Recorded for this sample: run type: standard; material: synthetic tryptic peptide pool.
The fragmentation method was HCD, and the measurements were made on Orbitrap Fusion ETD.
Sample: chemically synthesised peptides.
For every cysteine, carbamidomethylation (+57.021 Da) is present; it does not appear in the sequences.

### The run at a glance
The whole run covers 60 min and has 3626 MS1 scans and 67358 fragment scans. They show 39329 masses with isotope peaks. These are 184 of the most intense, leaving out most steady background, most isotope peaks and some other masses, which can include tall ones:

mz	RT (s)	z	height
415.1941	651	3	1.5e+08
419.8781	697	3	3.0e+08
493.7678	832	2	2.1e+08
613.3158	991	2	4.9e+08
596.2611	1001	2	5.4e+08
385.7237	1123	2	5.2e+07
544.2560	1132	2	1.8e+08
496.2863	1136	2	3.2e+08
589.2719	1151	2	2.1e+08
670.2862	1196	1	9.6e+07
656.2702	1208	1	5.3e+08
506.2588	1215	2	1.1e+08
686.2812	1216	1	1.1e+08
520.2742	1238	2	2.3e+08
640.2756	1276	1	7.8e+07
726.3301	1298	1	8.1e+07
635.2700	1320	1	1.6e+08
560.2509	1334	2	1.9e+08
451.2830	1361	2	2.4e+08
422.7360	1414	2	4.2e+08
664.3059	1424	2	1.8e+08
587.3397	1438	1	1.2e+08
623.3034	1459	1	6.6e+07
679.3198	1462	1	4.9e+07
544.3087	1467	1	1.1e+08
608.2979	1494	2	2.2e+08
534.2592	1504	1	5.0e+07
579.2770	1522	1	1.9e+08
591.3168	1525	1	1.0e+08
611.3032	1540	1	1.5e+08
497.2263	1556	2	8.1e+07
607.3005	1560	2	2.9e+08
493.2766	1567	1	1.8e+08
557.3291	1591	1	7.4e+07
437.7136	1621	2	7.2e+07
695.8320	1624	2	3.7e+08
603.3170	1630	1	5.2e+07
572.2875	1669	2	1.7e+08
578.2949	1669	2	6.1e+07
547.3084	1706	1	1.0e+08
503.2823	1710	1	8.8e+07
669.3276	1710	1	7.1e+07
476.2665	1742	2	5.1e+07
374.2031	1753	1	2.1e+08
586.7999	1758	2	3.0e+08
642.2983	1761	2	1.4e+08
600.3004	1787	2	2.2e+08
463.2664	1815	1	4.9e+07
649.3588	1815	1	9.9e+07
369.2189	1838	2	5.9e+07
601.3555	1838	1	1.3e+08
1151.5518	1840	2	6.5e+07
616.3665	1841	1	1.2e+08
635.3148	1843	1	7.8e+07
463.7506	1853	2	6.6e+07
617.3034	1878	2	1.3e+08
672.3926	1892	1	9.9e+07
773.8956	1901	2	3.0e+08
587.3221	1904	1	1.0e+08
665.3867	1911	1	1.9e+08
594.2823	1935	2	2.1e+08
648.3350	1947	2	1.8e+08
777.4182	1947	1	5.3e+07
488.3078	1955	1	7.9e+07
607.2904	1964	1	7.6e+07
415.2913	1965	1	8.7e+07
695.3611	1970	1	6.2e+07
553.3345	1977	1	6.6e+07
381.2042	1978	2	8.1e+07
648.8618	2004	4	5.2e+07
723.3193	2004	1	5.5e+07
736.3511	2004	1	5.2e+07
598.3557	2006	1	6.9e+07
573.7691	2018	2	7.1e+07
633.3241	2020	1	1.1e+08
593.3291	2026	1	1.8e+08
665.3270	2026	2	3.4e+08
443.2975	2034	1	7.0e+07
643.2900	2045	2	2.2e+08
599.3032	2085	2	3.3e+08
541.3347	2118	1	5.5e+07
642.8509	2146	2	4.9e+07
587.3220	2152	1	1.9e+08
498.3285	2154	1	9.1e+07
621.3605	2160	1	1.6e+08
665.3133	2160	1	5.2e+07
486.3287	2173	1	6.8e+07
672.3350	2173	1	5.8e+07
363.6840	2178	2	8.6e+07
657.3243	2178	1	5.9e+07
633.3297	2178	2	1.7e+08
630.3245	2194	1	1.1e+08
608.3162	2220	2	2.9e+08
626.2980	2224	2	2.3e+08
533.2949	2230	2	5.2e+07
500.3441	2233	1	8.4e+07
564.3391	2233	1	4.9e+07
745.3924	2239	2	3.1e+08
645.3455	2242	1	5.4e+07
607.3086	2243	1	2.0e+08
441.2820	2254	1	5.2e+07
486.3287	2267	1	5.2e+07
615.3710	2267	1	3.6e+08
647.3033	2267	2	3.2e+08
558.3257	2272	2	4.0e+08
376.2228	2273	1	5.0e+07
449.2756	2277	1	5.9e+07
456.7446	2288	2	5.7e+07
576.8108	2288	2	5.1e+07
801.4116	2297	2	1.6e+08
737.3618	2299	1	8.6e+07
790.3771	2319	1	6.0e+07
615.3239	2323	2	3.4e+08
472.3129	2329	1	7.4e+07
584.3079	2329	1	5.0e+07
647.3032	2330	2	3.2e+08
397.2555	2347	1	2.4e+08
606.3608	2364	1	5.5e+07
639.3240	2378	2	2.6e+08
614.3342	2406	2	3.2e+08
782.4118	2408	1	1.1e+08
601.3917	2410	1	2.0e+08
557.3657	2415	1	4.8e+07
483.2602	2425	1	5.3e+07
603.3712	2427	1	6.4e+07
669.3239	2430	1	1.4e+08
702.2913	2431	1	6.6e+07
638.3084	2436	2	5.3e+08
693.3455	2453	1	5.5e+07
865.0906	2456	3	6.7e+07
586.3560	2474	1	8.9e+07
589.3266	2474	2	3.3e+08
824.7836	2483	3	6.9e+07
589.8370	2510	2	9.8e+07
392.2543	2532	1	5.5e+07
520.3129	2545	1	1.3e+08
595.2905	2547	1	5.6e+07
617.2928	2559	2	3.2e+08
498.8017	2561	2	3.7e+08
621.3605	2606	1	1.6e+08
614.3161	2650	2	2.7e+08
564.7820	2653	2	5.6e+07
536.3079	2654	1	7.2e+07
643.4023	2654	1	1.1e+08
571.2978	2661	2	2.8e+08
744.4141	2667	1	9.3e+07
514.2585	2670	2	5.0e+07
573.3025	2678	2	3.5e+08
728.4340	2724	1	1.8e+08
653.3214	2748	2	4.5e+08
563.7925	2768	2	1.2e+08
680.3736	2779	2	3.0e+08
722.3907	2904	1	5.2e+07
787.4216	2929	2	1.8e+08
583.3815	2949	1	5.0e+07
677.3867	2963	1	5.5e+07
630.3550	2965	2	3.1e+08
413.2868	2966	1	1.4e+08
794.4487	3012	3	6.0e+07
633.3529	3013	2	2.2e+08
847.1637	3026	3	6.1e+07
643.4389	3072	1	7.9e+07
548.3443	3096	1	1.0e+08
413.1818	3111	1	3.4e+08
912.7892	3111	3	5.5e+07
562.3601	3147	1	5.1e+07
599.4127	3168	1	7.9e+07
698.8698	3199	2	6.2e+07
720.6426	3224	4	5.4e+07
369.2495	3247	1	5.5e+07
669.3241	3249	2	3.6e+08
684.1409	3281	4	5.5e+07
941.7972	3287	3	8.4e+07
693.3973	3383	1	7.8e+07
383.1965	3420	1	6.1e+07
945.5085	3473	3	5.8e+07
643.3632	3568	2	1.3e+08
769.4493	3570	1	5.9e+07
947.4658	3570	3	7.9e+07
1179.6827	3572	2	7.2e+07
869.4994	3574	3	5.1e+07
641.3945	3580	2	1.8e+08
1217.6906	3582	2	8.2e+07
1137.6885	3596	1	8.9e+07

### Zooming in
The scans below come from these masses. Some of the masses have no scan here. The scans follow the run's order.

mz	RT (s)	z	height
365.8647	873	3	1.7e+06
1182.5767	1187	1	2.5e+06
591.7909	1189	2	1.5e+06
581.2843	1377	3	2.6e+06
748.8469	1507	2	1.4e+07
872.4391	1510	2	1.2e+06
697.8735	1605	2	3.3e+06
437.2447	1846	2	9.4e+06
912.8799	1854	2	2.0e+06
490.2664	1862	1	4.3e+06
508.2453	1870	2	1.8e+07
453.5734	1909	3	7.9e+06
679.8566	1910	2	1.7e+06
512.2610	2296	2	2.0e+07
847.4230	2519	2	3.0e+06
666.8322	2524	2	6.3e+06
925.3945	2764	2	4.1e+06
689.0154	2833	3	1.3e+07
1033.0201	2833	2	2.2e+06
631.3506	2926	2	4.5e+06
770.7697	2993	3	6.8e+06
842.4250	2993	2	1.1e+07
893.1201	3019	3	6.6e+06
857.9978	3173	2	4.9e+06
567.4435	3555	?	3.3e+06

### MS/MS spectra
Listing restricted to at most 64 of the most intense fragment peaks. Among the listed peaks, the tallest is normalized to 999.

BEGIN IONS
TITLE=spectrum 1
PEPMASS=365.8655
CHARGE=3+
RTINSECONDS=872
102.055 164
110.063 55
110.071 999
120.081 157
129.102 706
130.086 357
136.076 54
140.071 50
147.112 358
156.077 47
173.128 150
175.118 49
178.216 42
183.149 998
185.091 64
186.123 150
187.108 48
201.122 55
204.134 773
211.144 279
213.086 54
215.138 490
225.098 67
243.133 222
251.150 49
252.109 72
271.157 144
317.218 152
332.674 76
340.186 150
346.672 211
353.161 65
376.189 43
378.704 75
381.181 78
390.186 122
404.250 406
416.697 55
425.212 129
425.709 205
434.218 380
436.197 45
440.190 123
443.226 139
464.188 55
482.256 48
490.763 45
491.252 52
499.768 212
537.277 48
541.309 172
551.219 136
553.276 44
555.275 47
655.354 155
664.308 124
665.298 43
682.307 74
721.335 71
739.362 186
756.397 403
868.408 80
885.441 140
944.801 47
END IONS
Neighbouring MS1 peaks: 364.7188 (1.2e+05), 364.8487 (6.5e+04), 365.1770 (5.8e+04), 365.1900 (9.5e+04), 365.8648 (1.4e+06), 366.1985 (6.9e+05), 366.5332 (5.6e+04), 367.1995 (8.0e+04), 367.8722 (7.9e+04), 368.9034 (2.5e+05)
Peptide call: PLETNHSLGK, probability 99%
Peak annotations: 110.071 imm(H) | 183.149 a2 | 204.134 y2 | 129.102 y1-18 | 215.138 internal LE-28 | 404.250 y4 | 756.397 y7 | 434.218 y8-18^2+ | 147.112 y1 | 130.086 y1-17 | 211.144 b2 | 243.133 internal LE | 499.768 y9^2+ | 346.672 b6^2+ | 541.309 y5 | 102.055 imm(E) | 655.354 y6 | 317.218 y3 | 340.186 b3 | 186.123 y2-18 | 173.128 internal SL-28 | 271.157 y5^2+ | 885.441 y8 | 443.226 y8^2+ | 440.190 internal TNHS | 390.186 b7^2+ | 868.408 y8-17 | 381.181 b7-18^2+ | 378.704 y7^2+ | 252.109 internal NH | 225.098 internal HS | 353.161 internal TNH | 201.122 internal SL | 491.252 y9-17^2+ | 187.108 y2-17 | 555.275 b5 | 490.763 y9-18^2+

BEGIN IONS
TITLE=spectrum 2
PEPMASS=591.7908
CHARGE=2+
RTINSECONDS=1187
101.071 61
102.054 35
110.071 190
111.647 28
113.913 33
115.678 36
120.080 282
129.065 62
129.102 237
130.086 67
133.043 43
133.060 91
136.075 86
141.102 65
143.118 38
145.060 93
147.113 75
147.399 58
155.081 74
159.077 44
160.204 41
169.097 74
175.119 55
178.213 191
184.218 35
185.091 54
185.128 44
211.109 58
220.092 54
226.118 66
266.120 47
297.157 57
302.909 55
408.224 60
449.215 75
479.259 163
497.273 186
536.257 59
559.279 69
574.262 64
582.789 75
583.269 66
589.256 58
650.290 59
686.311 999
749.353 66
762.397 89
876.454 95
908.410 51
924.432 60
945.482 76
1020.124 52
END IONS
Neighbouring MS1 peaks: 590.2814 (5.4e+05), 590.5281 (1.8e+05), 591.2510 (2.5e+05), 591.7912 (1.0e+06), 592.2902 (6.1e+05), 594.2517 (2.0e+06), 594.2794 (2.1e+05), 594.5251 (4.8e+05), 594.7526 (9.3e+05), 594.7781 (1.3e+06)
Peptide call: LAGPASPPAGGSSGG, probability 99%
Peak annotations: 686.311 y9 | 497.273 b6 | 479.259 b6-18 | 876.454 b11 | 145.060 internal GS | 133.060 y2 | 945.482 b12-18 | 582.789 p-18^2+ | 155.081 internal GP | 169.097 internal PA | 226.118 internal AGP | 141.102 internal PA-28 | 129.065 internal AG | 101.071 internal AG-28 | 589.256 y8 | 297.157 internal AGPA | 220.092 y3 | 185.091 internal SP | 159.077 internal AS | 185.128 b2

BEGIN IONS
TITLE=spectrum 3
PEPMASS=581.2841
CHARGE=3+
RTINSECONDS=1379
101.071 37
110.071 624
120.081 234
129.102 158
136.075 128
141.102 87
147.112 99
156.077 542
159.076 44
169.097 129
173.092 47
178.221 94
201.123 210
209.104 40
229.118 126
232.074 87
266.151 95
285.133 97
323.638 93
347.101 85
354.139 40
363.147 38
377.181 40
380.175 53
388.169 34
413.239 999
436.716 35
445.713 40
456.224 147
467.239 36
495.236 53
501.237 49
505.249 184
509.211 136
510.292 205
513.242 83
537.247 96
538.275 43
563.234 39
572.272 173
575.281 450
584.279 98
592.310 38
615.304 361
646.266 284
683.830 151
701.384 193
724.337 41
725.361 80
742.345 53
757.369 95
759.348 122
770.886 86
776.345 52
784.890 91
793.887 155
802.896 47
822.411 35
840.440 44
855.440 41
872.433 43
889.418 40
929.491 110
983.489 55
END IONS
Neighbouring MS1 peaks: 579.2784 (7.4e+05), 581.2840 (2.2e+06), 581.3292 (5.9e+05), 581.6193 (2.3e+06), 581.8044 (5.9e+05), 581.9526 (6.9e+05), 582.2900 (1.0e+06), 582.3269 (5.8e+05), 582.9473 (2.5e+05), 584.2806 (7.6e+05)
Peptide call: EVFHAGTLQIHESHH, probability 99%
Peak annotations: 110.071 imm(H) | 156.077 y1 | 575.281 p-18^3+ | 615.304 y11^2+ | 646.266 y5 | 120.081 imm(F) | 201.123 a2 | 505.249 y13^3+ | 793.887 b14^2+ | 683.830 y12^2+ | 456.224 y12^3+ | 509.211 y4 | 229.118 b2 | 759.348 y6 | 584.279 b5 | 285.133 internal FH | 757.369 y13^2+ | 323.638 y5^2+ | 784.890 b14-18^2+ | 513.242 b4 | 725.361 b13^2+ | 983.489 b9 | 380.175 y3 | 495.236 b4-18 | 742.345 b7 | 159.076 internal GT | 538.275 y14^3+ | 855.440 b8 | 724.337 b7-18 | 209.104 internal HA | 354.139 internal HES | 101.071 imm(Q)

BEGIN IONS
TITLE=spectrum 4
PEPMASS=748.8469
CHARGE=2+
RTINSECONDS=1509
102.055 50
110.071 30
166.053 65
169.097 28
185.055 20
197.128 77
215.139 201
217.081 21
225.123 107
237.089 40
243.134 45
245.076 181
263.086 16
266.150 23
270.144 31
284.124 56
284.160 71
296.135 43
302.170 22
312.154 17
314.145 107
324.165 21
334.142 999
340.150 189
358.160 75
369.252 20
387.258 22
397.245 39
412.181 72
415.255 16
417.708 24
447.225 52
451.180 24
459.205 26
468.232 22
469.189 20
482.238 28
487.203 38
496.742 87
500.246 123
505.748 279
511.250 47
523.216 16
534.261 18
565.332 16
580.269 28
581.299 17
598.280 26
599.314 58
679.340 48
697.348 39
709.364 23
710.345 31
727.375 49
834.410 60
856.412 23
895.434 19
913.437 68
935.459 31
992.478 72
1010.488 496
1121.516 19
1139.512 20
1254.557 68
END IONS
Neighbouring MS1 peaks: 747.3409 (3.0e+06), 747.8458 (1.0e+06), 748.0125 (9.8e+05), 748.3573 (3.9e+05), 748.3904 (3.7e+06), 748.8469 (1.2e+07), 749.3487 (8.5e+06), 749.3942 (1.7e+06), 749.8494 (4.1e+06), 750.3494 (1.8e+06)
Peptide call: ELDEPGEQVSVHTG, probability 99%
Peak annotations: 1010.488 y10 | 505.748 y10^2+ | 215.139 a2 | 340.150 b3-18 | 245.076 internal DE | 500.246 y5 | 314.145 y3 | 225.123 b2-18 | 496.742 y10-18^2+ | 358.160 b3 | 992.478 y10-18 | 412.181 internal PGEQ | 1254.557 y12 | 913.437 y9 | 599.314 y6 | 284.124 internal EPG | 102.055 a1 | 727.375 y7 | 511.250 internal PGEQV | 243.134 b2 | 296.135 y3-18 | 487.203 b4 | 710.345 y7-17 | 110.071 imm(H) | 482.238 y5-18 | 459.205 a4 | 598.280 internal PGEQVS | 709.364 y7-18 | 856.412 y8 | 217.081 internal DE-28 | 324.165 internal SVH | 469.189 b4-18 | 1121.516 y11-18 | 581.299 y6-18

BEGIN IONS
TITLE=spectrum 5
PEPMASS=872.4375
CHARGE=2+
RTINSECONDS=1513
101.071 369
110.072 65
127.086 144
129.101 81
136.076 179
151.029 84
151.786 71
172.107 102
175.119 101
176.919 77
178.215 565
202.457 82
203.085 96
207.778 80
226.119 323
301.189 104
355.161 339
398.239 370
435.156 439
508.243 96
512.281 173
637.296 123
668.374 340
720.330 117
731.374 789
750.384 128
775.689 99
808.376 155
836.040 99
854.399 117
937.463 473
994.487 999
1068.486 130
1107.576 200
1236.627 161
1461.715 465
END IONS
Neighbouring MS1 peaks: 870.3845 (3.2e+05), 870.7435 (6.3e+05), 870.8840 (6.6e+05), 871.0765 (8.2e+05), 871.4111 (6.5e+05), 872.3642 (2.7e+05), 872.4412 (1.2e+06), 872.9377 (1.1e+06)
Peptide call: GPQPQELGPGDGVGGPPGK, probability 99%
Peak annotations: 994.487 y12 | 731.374 y16^2+ | 937.463 y11 | 1461.715 y16 | 398.239 y4 | 101.071 imm(Q) | 668.374 y8 | 355.161 internal PQE | 226.119 internal PQ | 1107.576 y13 | 512.281 y6 | 1236.627 y14 | 127.086 a2 | 750.384 b7 | 637.296 b6 | 301.189 y3 | 508.243 b5 | 129.101 y1-18

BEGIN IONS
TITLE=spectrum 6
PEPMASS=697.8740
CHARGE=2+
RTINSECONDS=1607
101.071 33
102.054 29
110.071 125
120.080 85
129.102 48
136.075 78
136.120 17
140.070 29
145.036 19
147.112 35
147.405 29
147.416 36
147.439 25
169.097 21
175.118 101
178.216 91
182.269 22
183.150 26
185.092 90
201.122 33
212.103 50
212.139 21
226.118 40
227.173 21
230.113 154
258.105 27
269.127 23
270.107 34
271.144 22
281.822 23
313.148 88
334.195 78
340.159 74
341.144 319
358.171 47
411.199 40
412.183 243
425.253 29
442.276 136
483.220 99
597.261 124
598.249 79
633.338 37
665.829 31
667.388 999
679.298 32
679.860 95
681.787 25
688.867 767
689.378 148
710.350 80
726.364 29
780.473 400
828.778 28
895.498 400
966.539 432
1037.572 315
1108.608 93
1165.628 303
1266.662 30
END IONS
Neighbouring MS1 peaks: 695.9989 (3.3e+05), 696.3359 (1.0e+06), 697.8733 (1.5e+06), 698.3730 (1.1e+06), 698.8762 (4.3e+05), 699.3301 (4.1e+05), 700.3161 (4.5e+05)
Peptide call: QTGAAADIPQPAVR, probability 99%
Peak annotations: 667.388 y6 | 688.867 p-18^2+ | 966.539 y9 | 895.498 y8 | 780.473 y7 | 341.144 b4-17 | 1037.572 y10 | 1165.628 y12 | 412.183 b5-17 | 230.113 b2 | 689.378 p-18^2+ 13C | 442.276 y4 | 597.261 b7-18 | 175.118 y1 | 483.220 b6-17 | 1108.608 y11 | 710.350 b8-18 | 598.249 b7-17 | 340.159 b4-18 | 212.103 b2-18 | 358.171 b4 | 226.118 internal PQ | 411.199 b5-18 | 270.107 b3-17 | 101.071 a1 | 425.253 y4-17 | 258.105 internal AAD | 269.127 b3-18 | 271.144 internal GAAA | 169.097 internal PA

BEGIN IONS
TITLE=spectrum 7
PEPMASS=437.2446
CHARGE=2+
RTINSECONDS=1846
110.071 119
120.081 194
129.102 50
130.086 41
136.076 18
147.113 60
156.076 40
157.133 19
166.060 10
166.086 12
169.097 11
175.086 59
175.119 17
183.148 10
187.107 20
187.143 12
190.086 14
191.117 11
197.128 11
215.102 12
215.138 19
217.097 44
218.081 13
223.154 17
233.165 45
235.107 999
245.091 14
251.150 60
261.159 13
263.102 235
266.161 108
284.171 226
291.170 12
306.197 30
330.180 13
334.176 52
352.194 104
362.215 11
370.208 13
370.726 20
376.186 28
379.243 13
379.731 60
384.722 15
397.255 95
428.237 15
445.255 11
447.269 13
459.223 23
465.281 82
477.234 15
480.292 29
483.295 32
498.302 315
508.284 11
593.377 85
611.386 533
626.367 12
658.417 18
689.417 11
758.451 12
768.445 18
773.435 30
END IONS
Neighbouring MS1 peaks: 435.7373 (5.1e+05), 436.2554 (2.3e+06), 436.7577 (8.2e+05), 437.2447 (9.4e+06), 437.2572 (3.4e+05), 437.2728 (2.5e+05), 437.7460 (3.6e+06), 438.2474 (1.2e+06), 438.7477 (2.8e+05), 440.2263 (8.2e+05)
Peptide call: DFLTLHK, probability 99%
Peak annotations: 235.107 a2 | 611.386 y5 | 498.302 y4 | 263.102 b2 | 284.171 y2 | 120.081 imm(F) | 110.071 imm(H) | 266.161 y2-18 | 352.194 internal TLH | 397.255 y3 | 593.377 y5-18 | 465.281 internal LTLH | 379.731 y6^2+ | 147.113 y1 | 251.150 internal LH | 129.102 y1-18 | 233.165 internal FL-28 | 130.086 y1-17 | 306.197 y5^2+ | 480.292 y4-18 | 376.186 b3 | 459.223 b4-18 | 370.726 y6-18^2+ | 215.138 internal LT | 223.154 internal LH-28 | 477.234 b4 | 428.237 p-18^2+ | 245.091 b2-18 | 379.243 y3-18 | 261.159 internal FL | 758.451 y6 | 187.143 internal LT-28 | 197.128 internal LT-18

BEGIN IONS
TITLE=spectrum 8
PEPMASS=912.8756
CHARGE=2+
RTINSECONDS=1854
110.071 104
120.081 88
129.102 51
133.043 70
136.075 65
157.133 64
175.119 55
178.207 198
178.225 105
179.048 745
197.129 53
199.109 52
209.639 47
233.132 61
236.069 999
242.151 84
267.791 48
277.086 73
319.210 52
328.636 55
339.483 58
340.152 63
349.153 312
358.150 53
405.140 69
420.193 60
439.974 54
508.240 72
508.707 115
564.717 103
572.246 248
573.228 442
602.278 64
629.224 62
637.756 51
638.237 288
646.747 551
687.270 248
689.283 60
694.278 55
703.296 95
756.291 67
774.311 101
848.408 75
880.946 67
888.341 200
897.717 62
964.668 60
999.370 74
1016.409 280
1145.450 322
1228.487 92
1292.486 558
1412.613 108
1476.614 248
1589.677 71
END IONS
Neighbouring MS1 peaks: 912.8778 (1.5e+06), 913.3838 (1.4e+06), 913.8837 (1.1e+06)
Peptide call: HGYDVDSNQEM(+15.99)IALGC, probability 99%
Peak annotations: 236.069 y2 | 179.048 y1 | 1292.486 b11 | 646.747 b11^2+ | 573.228 b10^2+ | 1145.450 b10 | 349.153 y3 | 638.237 b11-17^2+ | 1016.409 b9 | 687.270 b6 | 1476.614 b13 | 572.246 b5 | 888.341 b8 | 508.707 b9^2+ | 1412.613 b13-64 | 110.071 imm(H) | 564.717 b10-17^2+ | 774.311 b7 | 703.296 b12^2+ | 1228.487 b11-64 | 242.151 internal ALG | 999.370 b9-17 | 277.086 internal EM(+15.99) | 1589.677 b14 | 133.043 imm(C(cam)) | 405.140 internal QEM(+15.99) | 756.291 b7-18 | 136.075 imm(Y) | 420.193 y4 | 694.278 b12-18^2+ | 358.150 b3

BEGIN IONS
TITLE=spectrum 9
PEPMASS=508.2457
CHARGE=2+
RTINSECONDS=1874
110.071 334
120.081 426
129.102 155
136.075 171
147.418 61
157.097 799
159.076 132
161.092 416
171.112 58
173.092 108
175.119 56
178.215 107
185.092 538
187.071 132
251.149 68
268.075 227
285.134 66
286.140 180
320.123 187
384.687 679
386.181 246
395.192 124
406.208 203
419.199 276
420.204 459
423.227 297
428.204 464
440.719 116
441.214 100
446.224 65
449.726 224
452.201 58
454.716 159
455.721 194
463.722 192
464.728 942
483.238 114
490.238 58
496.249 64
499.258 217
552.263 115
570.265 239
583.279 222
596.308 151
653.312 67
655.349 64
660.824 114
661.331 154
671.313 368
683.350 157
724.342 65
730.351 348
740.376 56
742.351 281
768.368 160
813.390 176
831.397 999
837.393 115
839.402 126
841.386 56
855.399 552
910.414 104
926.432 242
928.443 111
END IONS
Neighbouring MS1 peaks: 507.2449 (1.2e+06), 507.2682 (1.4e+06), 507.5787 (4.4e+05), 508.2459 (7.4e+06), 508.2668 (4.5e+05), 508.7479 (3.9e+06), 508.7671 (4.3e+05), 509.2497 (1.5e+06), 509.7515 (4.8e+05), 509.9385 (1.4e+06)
Peptide call: SPTFHLGDAA, probability 99%
Peak annotations: 831.397 y8 | 464.728 y9^2+ | 157.097 a2 | 855.399 b8 | 185.092 b2 | 428.204 b8^2+ | 120.081 imm(F) | 161.092 y2 | 730.351 y7 | 110.071 imm(H) | 419.199 b8-18^2+ | 386.181 internal TFH | 926.432 b9 | 570.265 b5 | 583.279 y6 | 455.721 y9-18^2+ | 463.722 b9^2+ | 286.140 b3 | 813.390 y8-18 | 454.716 b9-18^2+ | 683.350 b6 | 187.071 internal DA | 159.076 internal DA-28 | 837.393 b8-18 | 483.238 internal PTFH | 928.443 y9 | 251.149 internal HL | 285.134 internal FH | 446.224 y5 | 655.349 a6 | 171.112 internal LG | 740.376 b7

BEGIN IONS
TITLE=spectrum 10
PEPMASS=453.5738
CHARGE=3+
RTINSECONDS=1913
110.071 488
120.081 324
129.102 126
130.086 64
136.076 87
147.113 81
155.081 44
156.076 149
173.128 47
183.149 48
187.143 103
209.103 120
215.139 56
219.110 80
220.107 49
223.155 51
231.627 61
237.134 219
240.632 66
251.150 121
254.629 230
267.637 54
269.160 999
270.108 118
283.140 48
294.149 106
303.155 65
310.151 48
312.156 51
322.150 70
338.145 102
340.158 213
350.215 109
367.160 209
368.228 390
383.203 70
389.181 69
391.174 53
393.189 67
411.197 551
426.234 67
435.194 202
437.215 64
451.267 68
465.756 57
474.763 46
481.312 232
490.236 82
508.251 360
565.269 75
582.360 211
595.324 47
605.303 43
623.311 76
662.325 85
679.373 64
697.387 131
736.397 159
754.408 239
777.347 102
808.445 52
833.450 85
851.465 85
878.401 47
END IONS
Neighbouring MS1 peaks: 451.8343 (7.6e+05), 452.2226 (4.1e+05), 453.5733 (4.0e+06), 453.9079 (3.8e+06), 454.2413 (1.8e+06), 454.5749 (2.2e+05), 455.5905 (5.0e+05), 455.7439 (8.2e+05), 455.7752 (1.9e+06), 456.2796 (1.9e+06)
Peptide call: TTHAPPGDTLVHL, probability 99%
Peak annotations: 269.160 y2 | 411.197 b4 | 110.071 imm(H) | 368.228 y3 | 508.251 b5 | 754.408 y7 | 481.312 y4 | 254.629 b5^2+ | 237.134 internal VH | 340.158 b3 | 582.360 y5 | 367.160 internal PPGD | 736.397 y7-18 | 697.387 y6 | 251.150 y2-18 | 209.103 internal HA | 270.108 internal PGD | 350.215 y3-18 | 294.149 b6-18^2+ | 187.143 internal TL-28 | 777.347 b8 | 851.465 y8 | 662.325 b7 | 833.450 y8-18 | 490.236 b5-18 | 383.203 a4 | 322.150 b3-18 | 389.181 b8^2+ | 451.267 internal TLVH | 393.189 b4-18 | 426.234 y8^2+ | 303.155 b6^2+ | 679.373 y6-18 | 465.756 y9-18^2+ | 215.139 internal TL | 310.151 internal THA | 878.401 b9 | 474.763 y9^2+ | 155.081 internal PG | 605.303 b6

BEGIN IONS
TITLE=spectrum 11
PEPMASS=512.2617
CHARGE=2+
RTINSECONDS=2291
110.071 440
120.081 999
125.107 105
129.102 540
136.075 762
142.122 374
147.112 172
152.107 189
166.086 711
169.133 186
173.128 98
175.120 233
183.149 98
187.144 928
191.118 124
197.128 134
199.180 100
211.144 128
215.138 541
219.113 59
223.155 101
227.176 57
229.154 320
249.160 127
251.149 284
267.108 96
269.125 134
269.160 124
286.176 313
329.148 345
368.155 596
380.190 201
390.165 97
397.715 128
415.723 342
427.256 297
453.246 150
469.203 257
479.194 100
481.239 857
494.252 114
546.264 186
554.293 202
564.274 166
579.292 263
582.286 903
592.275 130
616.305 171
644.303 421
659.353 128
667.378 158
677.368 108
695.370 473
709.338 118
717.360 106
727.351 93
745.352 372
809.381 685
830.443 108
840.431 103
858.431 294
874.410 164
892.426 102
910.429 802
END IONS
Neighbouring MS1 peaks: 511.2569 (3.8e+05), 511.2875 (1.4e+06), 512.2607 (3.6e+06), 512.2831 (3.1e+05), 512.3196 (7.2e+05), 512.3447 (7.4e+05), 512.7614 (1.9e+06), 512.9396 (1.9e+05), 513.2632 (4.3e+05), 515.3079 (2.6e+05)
Peptide call: LTTEHLYF, probability 99%
Peak annotations: 120.081 imm(F) | 187.144 a2 | 582.286 b5 | 481.239 internal TEHL | 910.429 y7 | 136.075 imm(Y) | 166.086 y1 | 809.381 y6 | 368.155 internal TEH | 215.138 b2 | 695.370 b6 | 110.071 imm(H) | 329.148 y2 | 858.431 b7 | 251.149 internal HL | 579.292 y4 | 469.203 internal TTEH | 554.293 a5 | 380.190 internal EHL | 564.274 b5-18 | 667.378 a6 | 197.128 b2-18 | 830.443 a7 | 223.155 internal HL-28 | 267.108 internal EH

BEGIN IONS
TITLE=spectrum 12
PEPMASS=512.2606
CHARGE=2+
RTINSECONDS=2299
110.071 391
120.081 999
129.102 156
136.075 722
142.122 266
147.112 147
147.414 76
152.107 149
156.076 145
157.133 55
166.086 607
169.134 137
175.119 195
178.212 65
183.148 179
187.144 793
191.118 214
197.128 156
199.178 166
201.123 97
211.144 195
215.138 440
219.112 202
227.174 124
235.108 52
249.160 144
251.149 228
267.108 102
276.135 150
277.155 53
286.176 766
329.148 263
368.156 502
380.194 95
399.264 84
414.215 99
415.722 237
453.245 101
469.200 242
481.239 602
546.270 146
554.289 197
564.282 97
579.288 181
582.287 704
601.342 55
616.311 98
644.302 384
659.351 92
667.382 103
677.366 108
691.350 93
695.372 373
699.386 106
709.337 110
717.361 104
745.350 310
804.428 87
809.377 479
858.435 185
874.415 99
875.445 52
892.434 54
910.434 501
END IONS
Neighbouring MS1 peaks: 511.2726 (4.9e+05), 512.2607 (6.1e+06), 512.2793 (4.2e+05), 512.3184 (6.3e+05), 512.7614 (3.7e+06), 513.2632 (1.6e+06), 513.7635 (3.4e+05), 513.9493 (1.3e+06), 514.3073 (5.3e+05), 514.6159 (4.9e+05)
The same precursor as scan 11 and at about the same time. Recurring here: that scan's b5, b6, b7, y1, y2, y4, y6 and y7.
Peptide call: LTTEHLYF, probability 99%
Peak annotations: 120.081 imm(F) | 187.144 a2 | 136.075 imm(Y) | 582.287 b5 | 166.086 y1 | 481.239 internal TEHL | 368.156 internal TEH | 910.434 y7 | 809.377 y6 | 215.138 b2 | 110.071 imm(H) | 695.372 b6 | 329.148 y2 | 469.200 internal TTEH | 251.149 internal HL | 554.289 a5 | 858.435 b7 | 579.288 y4 | 197.128 b2-18 | 249.160 internal LY-28 | 677.366 b6-18 | 667.382 a6 | 267.108 internal EH | 414.215 internal HLY | 564.282 b5-18 | 380.194 internal EHL | 277.155 internal LY

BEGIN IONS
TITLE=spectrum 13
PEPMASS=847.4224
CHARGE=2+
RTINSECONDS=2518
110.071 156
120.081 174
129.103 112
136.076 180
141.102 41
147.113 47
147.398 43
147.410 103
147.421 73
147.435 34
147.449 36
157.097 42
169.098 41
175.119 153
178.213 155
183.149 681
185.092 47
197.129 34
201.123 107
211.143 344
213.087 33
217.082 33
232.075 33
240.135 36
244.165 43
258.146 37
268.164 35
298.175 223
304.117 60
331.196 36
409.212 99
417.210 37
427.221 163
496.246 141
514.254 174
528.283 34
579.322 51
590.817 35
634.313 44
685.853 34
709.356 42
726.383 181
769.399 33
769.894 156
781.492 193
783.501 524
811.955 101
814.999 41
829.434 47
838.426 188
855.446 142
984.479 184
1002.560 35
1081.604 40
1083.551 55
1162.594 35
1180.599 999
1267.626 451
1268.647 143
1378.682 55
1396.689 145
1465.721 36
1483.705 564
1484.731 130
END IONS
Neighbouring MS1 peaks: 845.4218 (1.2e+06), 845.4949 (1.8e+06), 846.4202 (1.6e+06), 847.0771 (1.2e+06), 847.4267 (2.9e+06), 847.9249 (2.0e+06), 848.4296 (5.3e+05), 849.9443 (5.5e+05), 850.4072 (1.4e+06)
Peptide call: PLSESPVEEFQYIR, probability 99%
Peak annotations: 1180.599 y9 | 183.149 a2 | 1483.705 y12 | 1267.626 y10 | 211.143 b2 | 298.175 b3 | 838.426 p-18^2+ | 984.479 y7 | 726.383 y5 | 136.076 imm(Y) | 514.254 b5 | 120.081 imm(F) | 427.221 b4 | 175.119 y1 | 1396.689 y11 | 1268.647 y10 13C | 855.446 y6 | 496.246 b5-18 | 1484.731 y12 13C | 201.123 internal LS | 409.212 b4-18 | 304.117 internal SES | 1378.682 y11-18 | 1083.551 y8 | 579.322 y4 | 185.092 internal SP | 634.313 y10^2+ | 709.356 y5-17 | 157.097 internal SP-28 | 1465.721 y12-18 | 1162.594 y9-18 | 590.817 y9^2+ | 197.129 internal PV | 217.082 internal SE

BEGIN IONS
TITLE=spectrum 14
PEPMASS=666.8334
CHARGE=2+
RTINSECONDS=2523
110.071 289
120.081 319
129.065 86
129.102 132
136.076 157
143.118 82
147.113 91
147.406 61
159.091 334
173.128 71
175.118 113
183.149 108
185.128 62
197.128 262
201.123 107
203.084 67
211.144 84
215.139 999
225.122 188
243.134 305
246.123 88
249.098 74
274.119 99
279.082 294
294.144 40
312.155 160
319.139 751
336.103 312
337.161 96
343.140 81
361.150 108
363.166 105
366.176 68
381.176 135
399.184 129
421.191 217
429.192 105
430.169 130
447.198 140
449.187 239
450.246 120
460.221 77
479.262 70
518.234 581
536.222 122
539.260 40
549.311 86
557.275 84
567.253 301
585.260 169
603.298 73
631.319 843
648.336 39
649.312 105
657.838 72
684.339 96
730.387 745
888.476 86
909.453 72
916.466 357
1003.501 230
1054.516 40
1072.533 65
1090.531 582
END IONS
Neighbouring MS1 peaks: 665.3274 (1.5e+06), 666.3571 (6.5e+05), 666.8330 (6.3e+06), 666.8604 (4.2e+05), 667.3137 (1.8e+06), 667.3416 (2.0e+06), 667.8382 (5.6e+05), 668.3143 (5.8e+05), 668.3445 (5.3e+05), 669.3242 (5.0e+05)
Peptide call: ELSSWVLAQHY, probability 99%
Peak annotations: 215.139 a2 | 631.319 y5 | 319.139 y2 | 730.387 y6 | 1090.531 y9 | 518.234 y4 | 916.466 y7 | 159.091 imm(W) | 243.134 b2 | 110.071 imm(H) | 1003.501 y8 | 225.122 b2-18 | 585.260 b5-18 | 312.155 b3-18 | 136.076 imm(Y) | 447.198 y3 | 430.169 y3-17 | 399.184 b4-18 | 450.246 internal LAQH | 361.150 internal SSW | 201.123 internal LS | 429.192 y3-18 | 274.119 internal SW | 684.339 b6-18 | 337.161 internal AQH | 246.123 internal SW-28 | 343.140 internal SSW-18 | 460.221 internal SSWV | 173.128 internal LS-28 | 185.128 internal LA

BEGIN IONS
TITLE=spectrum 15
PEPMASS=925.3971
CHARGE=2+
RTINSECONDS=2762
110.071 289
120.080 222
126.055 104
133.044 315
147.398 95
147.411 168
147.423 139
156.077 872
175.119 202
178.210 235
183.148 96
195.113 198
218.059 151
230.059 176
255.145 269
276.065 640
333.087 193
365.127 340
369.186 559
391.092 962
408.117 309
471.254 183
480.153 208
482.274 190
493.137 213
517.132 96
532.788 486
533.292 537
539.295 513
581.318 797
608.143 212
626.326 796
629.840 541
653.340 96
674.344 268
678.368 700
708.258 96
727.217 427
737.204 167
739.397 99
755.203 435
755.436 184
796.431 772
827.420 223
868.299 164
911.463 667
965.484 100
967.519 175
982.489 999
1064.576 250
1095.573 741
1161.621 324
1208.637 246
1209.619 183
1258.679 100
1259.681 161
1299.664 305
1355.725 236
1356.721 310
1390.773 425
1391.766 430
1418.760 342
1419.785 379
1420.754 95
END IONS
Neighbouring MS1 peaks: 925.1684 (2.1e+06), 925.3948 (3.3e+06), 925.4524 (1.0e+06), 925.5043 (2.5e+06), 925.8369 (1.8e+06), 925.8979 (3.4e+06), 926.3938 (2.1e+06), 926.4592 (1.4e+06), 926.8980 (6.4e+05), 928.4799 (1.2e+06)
Peptide call: CDDCGFLADGLSGLNVH, probability 99%
Peak annotations: 982.489 y10 | 391.092 b3 | 156.077 y1 | 626.326 y6 | 796.431 y8 | 1095.573 y11 | 911.463 y9 | 276.065 b2 | 369.186 y3 | 539.295 y5 | 755.203 b6 | 727.217 a6 | 365.127 internal CGF | 133.044 a1 | 1299.664 y13 | 110.071 imm(H) | 255.145 y2 | 120.080 imm(F) | 608.143 b5 | 480.153 internal DCGF | 333.087 internal DCG | 482.274 y4 | 737.204 b6-18 | 868.299 b7 | 218.059 internal CG | 965.484 y10-17 | 739.397 y7

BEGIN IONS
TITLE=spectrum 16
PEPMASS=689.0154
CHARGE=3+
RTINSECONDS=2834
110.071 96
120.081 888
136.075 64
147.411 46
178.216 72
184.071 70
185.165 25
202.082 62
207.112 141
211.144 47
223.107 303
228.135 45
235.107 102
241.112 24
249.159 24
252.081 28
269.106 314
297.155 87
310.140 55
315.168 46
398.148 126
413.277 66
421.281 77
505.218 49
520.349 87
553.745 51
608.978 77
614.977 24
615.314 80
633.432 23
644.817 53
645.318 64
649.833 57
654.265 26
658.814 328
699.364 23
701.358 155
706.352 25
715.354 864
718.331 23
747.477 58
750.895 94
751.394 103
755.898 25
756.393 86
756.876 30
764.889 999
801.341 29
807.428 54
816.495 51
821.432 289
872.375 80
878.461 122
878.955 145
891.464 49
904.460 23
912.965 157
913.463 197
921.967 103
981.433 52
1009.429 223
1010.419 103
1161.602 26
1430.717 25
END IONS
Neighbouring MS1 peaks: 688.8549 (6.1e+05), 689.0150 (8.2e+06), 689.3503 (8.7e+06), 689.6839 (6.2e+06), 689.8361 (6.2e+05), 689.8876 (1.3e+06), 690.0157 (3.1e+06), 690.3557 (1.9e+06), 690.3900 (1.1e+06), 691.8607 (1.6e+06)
Peptide call: MHEQQFAHPPLLVLNSFG, probability 99%
Peak annotations: 764.889 b13^2+ | 120.081 imm(F) | 715.354 b12^2+ | 658.814 b11^2+ | 269.106 b2 | 223.107 y2 | 821.432 b14^2+ | 1009.429 b8 | 913.463 b16-17^2+ | 912.965 b16-18^2+ | 878.955 b15^2+ 13C | 207.112 internal SF-28 | 398.148 b3 | 878.461 b15^2+ | 921.967 b16^2+ | 1010.419 b8 13C | 235.107 internal SF | 110.071 imm(H) | 297.155 internal LNS-18 | 520.349 internal PPLLV | 872.375 b7 | 421.281 internal PPLL | 184.071 internal NS-18 | 202.082 internal NS | 310.140 y3 | 981.433 a8 | 553.745 b9^2+ | 505.218 b8^2+ | 211.144 internal PL | 315.168 internal LNS | 228.135 internal LN | 801.341 b6 | 654.265 b5 | 706.352 b12-18^2+ | 241.112 a2 | 633.432 internal PPLLVL

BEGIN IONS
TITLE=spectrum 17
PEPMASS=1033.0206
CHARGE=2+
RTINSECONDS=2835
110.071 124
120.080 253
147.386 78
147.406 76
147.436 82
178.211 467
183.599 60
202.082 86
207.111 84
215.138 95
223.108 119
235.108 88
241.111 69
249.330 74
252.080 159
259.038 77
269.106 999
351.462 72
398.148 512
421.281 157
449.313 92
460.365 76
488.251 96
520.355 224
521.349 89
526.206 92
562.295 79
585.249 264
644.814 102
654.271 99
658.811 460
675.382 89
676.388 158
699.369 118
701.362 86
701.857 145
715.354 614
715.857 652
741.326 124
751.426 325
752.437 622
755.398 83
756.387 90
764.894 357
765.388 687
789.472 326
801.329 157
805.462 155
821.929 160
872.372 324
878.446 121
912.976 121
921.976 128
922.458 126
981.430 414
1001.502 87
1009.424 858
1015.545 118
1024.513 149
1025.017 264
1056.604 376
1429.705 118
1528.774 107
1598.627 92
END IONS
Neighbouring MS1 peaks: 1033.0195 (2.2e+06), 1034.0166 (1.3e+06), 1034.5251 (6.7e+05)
The same neutral mass as scan 16, at another charge and at about the same time. Shared peaks include that scan's b7, b8, b11^2+, b12^2+, b13^2+, b15^2+, b16^2+ and y2.
Peptide call: MHEQQFAHPPLLVLNSFG, probability 99%
Peak annotations: 269.106 b2 | 1009.424 b8 | 715.857 b12^2+ 13C | 715.354 b12^2+ | 398.148 b3 | 658.811 b11^2+ | 981.430 a8 | 1056.604 y10 | 764.894 b13^2+ | 872.372 b7 | 1025.017 p-17^2+ 13C | 120.080 imm(F) | 520.355 internal PPLLV | 421.281 internal PPLL | 801.329 b6 | 1024.513 p-17^2+ | 921.976 b16^2+ | 110.071 imm(H) | 878.446 b15^2+ | 912.976 b16-18^2+ | 223.108 y2 | 1429.705 b12 | 1528.774 b13 | 654.271 b5 | 526.206 b4 | 756.387 b13-17^2+ | 235.108 internal SF | 202.082 internal NS | 207.111 internal SF-28 | 241.111 a2

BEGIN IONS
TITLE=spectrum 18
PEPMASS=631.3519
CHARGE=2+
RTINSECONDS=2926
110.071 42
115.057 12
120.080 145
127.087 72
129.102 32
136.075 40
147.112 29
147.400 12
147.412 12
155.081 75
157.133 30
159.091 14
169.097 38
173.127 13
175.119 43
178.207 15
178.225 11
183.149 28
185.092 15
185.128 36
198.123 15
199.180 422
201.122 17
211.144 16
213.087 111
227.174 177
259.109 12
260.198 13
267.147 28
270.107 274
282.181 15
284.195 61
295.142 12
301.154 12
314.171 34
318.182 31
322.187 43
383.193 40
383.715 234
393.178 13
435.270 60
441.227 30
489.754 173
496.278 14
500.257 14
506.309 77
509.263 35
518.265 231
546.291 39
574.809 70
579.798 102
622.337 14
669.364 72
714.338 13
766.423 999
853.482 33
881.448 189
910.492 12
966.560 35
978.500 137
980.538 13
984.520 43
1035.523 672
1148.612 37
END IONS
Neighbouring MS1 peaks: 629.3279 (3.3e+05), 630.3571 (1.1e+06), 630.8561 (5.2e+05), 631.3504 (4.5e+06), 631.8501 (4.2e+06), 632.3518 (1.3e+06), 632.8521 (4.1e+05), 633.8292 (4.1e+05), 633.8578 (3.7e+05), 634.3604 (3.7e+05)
Peptide call: LLGPDPYALFR, probability 99%
Peak annotations: 766.423 y6 | 1035.523 y9 | 199.180 a2 | 270.107 internal GPD | 383.715 y6^2+ | 518.265 y9^2+ | 881.448 y7 | 227.174 b2 | 489.754 y8^2+ | 120.080 imm(F) | 978.500 y8 | 213.087 internal PD | 506.309 y4 | 155.081 internal GP | 127.087 internal GP-28 | 669.364 y5 | 574.809 y10^2+ | 284.195 b3 | 435.270 y3 | 322.187 y2 | 175.119 y1 | 136.075 imm(Y) | 383.193 internal LGPD | 1148.612 y10 | 185.128 internal AL | 509.263 y9-18^2+ | 157.133 internal AL-28 | 441.227 y7^2+ | 185.092 internal PD-28 | 622.337 p-18^2+ | 496.278 b5

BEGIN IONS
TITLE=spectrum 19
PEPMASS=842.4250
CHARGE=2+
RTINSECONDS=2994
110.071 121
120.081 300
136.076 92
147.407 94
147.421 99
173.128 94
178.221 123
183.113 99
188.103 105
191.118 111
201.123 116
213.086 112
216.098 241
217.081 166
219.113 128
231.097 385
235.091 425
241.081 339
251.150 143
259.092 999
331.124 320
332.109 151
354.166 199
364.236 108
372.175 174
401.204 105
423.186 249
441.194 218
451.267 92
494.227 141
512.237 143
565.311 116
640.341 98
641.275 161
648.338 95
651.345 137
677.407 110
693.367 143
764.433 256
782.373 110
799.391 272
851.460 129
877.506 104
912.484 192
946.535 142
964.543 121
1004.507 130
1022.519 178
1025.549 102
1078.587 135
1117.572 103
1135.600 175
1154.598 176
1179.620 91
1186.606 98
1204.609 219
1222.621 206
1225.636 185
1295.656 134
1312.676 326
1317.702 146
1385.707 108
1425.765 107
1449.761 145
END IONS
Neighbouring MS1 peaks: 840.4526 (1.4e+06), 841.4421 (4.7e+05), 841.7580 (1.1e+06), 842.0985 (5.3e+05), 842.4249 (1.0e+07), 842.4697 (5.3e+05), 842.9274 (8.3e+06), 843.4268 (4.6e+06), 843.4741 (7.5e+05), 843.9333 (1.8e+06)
Peptide call: EELSAELLHLSLNTD, probability 99%
Peak annotations: 259.092 b2 | 235.091 y2 | 231.097 a2 | 241.081 b2-18 | 1312.676 y12 | 331.124 y3-18 | 799.391 y7 | 216.098 internal NT | 1204.609 b11-18 | 441.194 b4-18 | 1222.621 b11 | 354.166 b3-18 | 912.484 y8 | 1225.636 y11 | 1022.519 b9 | 1154.598 y10 | 1135.600 b10 | 372.175 b3 | 217.081 y2-18 | 641.275 b6-18 | 332.109 y3-17 | 1317.702 b12-18 | 1449.761 b13 | 251.150 internal LH | 512.237 b5-18 | 1295.656 y12-17 | 1004.507 b9-18 | 110.071 imm(H) | 201.123 internal LS | 782.373 y7-17 | 364.236 internal LLH | 1425.765 y13 | 188.103 internal NT-28 | 401.204 internal ELSA | 1117.572 b10-18 | 1025.549 y9 | 183.113 internal LS-18 | 648.338 y12-17^2+ | 173.128 internal LS-28 | 451.267 internal LHLS

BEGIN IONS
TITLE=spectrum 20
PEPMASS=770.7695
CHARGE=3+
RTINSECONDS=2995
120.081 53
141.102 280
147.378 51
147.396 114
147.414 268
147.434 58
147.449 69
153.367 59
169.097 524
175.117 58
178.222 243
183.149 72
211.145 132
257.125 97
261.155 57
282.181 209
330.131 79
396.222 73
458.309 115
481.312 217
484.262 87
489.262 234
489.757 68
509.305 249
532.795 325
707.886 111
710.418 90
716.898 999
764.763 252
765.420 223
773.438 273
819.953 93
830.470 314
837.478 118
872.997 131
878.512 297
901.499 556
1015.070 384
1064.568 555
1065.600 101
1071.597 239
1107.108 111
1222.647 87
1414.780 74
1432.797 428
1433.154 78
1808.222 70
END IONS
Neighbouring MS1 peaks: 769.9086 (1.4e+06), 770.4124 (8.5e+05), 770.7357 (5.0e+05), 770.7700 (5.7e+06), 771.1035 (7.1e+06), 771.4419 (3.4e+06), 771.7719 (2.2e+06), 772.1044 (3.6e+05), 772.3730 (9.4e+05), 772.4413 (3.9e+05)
Peptide call: PALGGLGAQLPLGTPHGISDILGR, probability 90%
Peak annotations: 716.898 y14^2+ | 901.499 y18^2+ | 1064.568 y10 | 169.097 b2 | 1432.797 y14 | 1015.070 y21^2+ | 532.795 y10^2+ | 830.470 y8 | 878.512 b10 | 141.102 a2 | 773.438 y7 | 764.763 p-18^3+ | 509.305 b6 | 1071.597 y22^2+ | 765.420 b9 | 481.312 a6 | 282.181 b3 | 211.145 internal LP | 872.997 y17^2+ | 837.478 y16^2+ | 458.309 y4 | 707.886 y14-18^2+ | 1107.108 y23^2+ | 257.125 internal GAQ | 1222.647 y12 | 484.262 y9^2+ | 1414.780 y14-18 | 396.222 b5 | 183.149 internal LP-28 | 175.117 y1

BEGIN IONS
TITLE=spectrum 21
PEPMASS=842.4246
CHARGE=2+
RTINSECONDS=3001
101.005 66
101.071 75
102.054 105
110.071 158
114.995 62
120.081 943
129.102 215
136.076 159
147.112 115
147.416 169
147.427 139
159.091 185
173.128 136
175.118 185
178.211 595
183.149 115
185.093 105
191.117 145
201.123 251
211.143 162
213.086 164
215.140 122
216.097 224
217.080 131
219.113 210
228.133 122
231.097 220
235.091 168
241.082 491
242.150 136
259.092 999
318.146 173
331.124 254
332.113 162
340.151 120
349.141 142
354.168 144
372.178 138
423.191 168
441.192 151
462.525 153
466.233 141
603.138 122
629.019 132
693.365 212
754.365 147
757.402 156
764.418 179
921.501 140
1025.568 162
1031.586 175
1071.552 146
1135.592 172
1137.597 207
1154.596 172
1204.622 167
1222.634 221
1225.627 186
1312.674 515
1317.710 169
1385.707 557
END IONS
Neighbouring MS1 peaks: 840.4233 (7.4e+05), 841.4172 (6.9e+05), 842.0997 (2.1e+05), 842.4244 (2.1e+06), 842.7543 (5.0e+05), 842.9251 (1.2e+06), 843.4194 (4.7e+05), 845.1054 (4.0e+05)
The same precursor as scan 19 and at about the same time. Shared peaks include scan 19's b3, b10, b11, y2, y9, y10, y11 and y12.
Peptide call: EELSAELLHLSLNTD, probability 99%
Peak annotations: 259.092 b2 | 1312.674 y12 | 241.082 b2-18 | 331.124 y3-18 | 201.123 internal LS | 216.097 internal NT | 1222.634 b11 | 231.097 a2 | 1137.597 y10-17 | 1225.627 y11 | 1154.596 y10 | 1135.592 b10 | 1317.710 b12-18 | 235.091 y2 | 1204.622 b11-18 | 332.113 y3-17 | 1025.568 y9 | 110.071 imm(H) | 441.192 b4-18 | 754.365 b7-18 | 354.168 b3-18 | 349.141 y3 | 372.178 b3 | 173.128 internal LS-28 | 217.080 y2-18 | 228.133 internal LN | 102.054 a1

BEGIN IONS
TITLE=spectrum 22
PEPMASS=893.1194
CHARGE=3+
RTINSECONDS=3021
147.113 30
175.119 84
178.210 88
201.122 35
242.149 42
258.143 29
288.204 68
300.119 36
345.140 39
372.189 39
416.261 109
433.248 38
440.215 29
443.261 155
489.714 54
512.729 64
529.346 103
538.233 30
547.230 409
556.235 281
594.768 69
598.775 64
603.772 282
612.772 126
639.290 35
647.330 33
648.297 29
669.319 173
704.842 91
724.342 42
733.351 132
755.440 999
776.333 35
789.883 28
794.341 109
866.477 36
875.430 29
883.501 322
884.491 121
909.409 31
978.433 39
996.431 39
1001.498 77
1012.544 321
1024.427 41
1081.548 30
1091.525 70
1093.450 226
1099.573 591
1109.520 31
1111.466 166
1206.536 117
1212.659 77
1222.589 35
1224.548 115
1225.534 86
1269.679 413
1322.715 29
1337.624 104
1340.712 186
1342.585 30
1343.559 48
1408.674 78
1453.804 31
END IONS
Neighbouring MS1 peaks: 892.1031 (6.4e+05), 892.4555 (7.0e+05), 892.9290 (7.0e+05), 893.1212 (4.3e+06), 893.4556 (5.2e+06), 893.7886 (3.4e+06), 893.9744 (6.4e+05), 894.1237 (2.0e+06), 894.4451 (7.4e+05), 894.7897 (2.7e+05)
Peptide call: DPGNHSSVTESILAGLSEQPELQLR, probability 99%
Peak annotations: 755.440 y6 | 1099.573 y9 | 1269.679 y11 | 547.230 b11-18^2+ | 883.501 y7 | 1012.544 y8 | 603.772 b12-18^2+ | 556.235 b11^2+ | 1093.450 b11-18 | 1340.712 y12 | 669.319 b13^2+ | 1111.466 b11 | 733.351 b15^2+ | 612.772 b12^2+ | 884.491 y7 13C | 1206.536 b12-18 | 1224.548 b12 | 416.261 y3 | 794.341 b8 | 1337.624 b13 | 529.346 y4 | 704.842 b14^2+ | 1225.534 b12 13C | 175.119 y1 | 1408.674 b14 | 1212.659 y10 | 288.204 y2 | 512.729 b10^2+ | 242.149 internal LQ | 724.342 b15-18^2+ | 1024.427 b10 | 996.431 a10 | 345.140 internal SEQ | 433.248 y7-18^2+ | 866.477 y7-17 | 201.122 internal VT | 776.333 b8-18 | 1453.804 y13 | 1081.548 y9-18 | 1322.715 y12-18 | 258.143 internal GLS | 789.883 b16^2+

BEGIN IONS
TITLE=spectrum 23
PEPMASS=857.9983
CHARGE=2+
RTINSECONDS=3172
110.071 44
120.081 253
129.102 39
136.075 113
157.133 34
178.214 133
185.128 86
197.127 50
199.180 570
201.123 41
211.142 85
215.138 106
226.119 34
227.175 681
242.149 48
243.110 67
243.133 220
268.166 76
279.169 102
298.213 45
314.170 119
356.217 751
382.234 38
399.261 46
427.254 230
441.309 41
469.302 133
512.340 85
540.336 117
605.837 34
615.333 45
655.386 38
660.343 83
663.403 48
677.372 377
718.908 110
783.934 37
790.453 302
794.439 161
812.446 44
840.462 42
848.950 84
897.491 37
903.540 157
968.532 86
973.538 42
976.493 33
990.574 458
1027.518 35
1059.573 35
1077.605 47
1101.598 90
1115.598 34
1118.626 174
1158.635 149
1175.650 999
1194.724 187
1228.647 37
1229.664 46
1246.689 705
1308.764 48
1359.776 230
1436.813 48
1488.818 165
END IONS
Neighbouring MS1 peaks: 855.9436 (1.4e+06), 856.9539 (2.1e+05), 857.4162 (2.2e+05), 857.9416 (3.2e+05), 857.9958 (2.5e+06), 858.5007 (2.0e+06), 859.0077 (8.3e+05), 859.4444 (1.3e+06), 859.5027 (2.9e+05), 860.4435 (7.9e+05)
Peptide call: LLELAGQSLLRNQFL, probability 99%
Peak annotations: 1175.650 y10 | 356.217 b3 | 1246.689 y11 | 227.175 b2 | 199.180 a2 | 990.574 y8 | 677.372 y5 | 790.453 y6 | 120.081 imm(F) | 1359.776 y12 | 427.254 internal LELA | 243.133 internal LE | 1194.724 b11 | 1118.626 y9 | 1488.818 y13 | 794.439 b8-18 | 903.540 y7 | 1158.635 y10-17 | 469.302 b4 | 314.170 internal ELA | 540.336 b5 | 718.908 b13^2+ | 215.138 internal LE-28 | 279.169 y2 | 1101.598 y9-17 | 185.128 internal LA | 512.340 a5 | 660.343 y5-17 | 243.110 internal NQ | 242.149 internal LAG | 1308.764 b12 | 1436.813 b13 | 1229.664 y11-17 | 615.333 y11-17^2+ | 812.446 b8 | 973.538 y8-17 | 441.309 a4 | 201.123 internal SL | 783.934 b14-17^2+ | 157.133 internal LA-28

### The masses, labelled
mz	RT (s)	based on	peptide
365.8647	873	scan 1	PLETNHSLGK
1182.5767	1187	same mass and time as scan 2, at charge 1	LAGPASPPAGGSSGG
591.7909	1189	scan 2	LAGPASPPAGGSSGG
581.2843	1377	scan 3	EVFHAGTLQIHESHH
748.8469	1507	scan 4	ELDEPGEQVSVHTG
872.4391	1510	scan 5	GPQPQELGPGDGVGGPPGK
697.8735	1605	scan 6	QTGAAADIPQPAVR
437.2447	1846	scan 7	DFLTLHK
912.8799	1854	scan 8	HGYDVDSNQEM(+15.99)IALGC
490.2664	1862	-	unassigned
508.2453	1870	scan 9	SPTFHLGDAA
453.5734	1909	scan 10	TTHAPPGDTLVHL
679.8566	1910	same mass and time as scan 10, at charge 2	TTHAPPGDTLVHL
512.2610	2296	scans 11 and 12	LTTEHLYF
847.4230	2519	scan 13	PLSESPVEEFQYIR
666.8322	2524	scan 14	ELSSWVLAQHY
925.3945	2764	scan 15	CDDCGFLADGLSGLNVH
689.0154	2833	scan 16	MHEQQFAHPPLLVLNSFG
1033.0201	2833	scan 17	MHEQQFAHPPLLVLNSFG
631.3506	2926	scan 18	LLGPDPYALFR
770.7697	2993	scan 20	PALGGLGAQLPLGTPHGISDILGR
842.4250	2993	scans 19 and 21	EELSAELLHLSLNTD
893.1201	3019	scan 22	DPGNHSSVTESILAGLSEQPELQLR
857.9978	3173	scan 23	LLELAGQSLLRNQFL
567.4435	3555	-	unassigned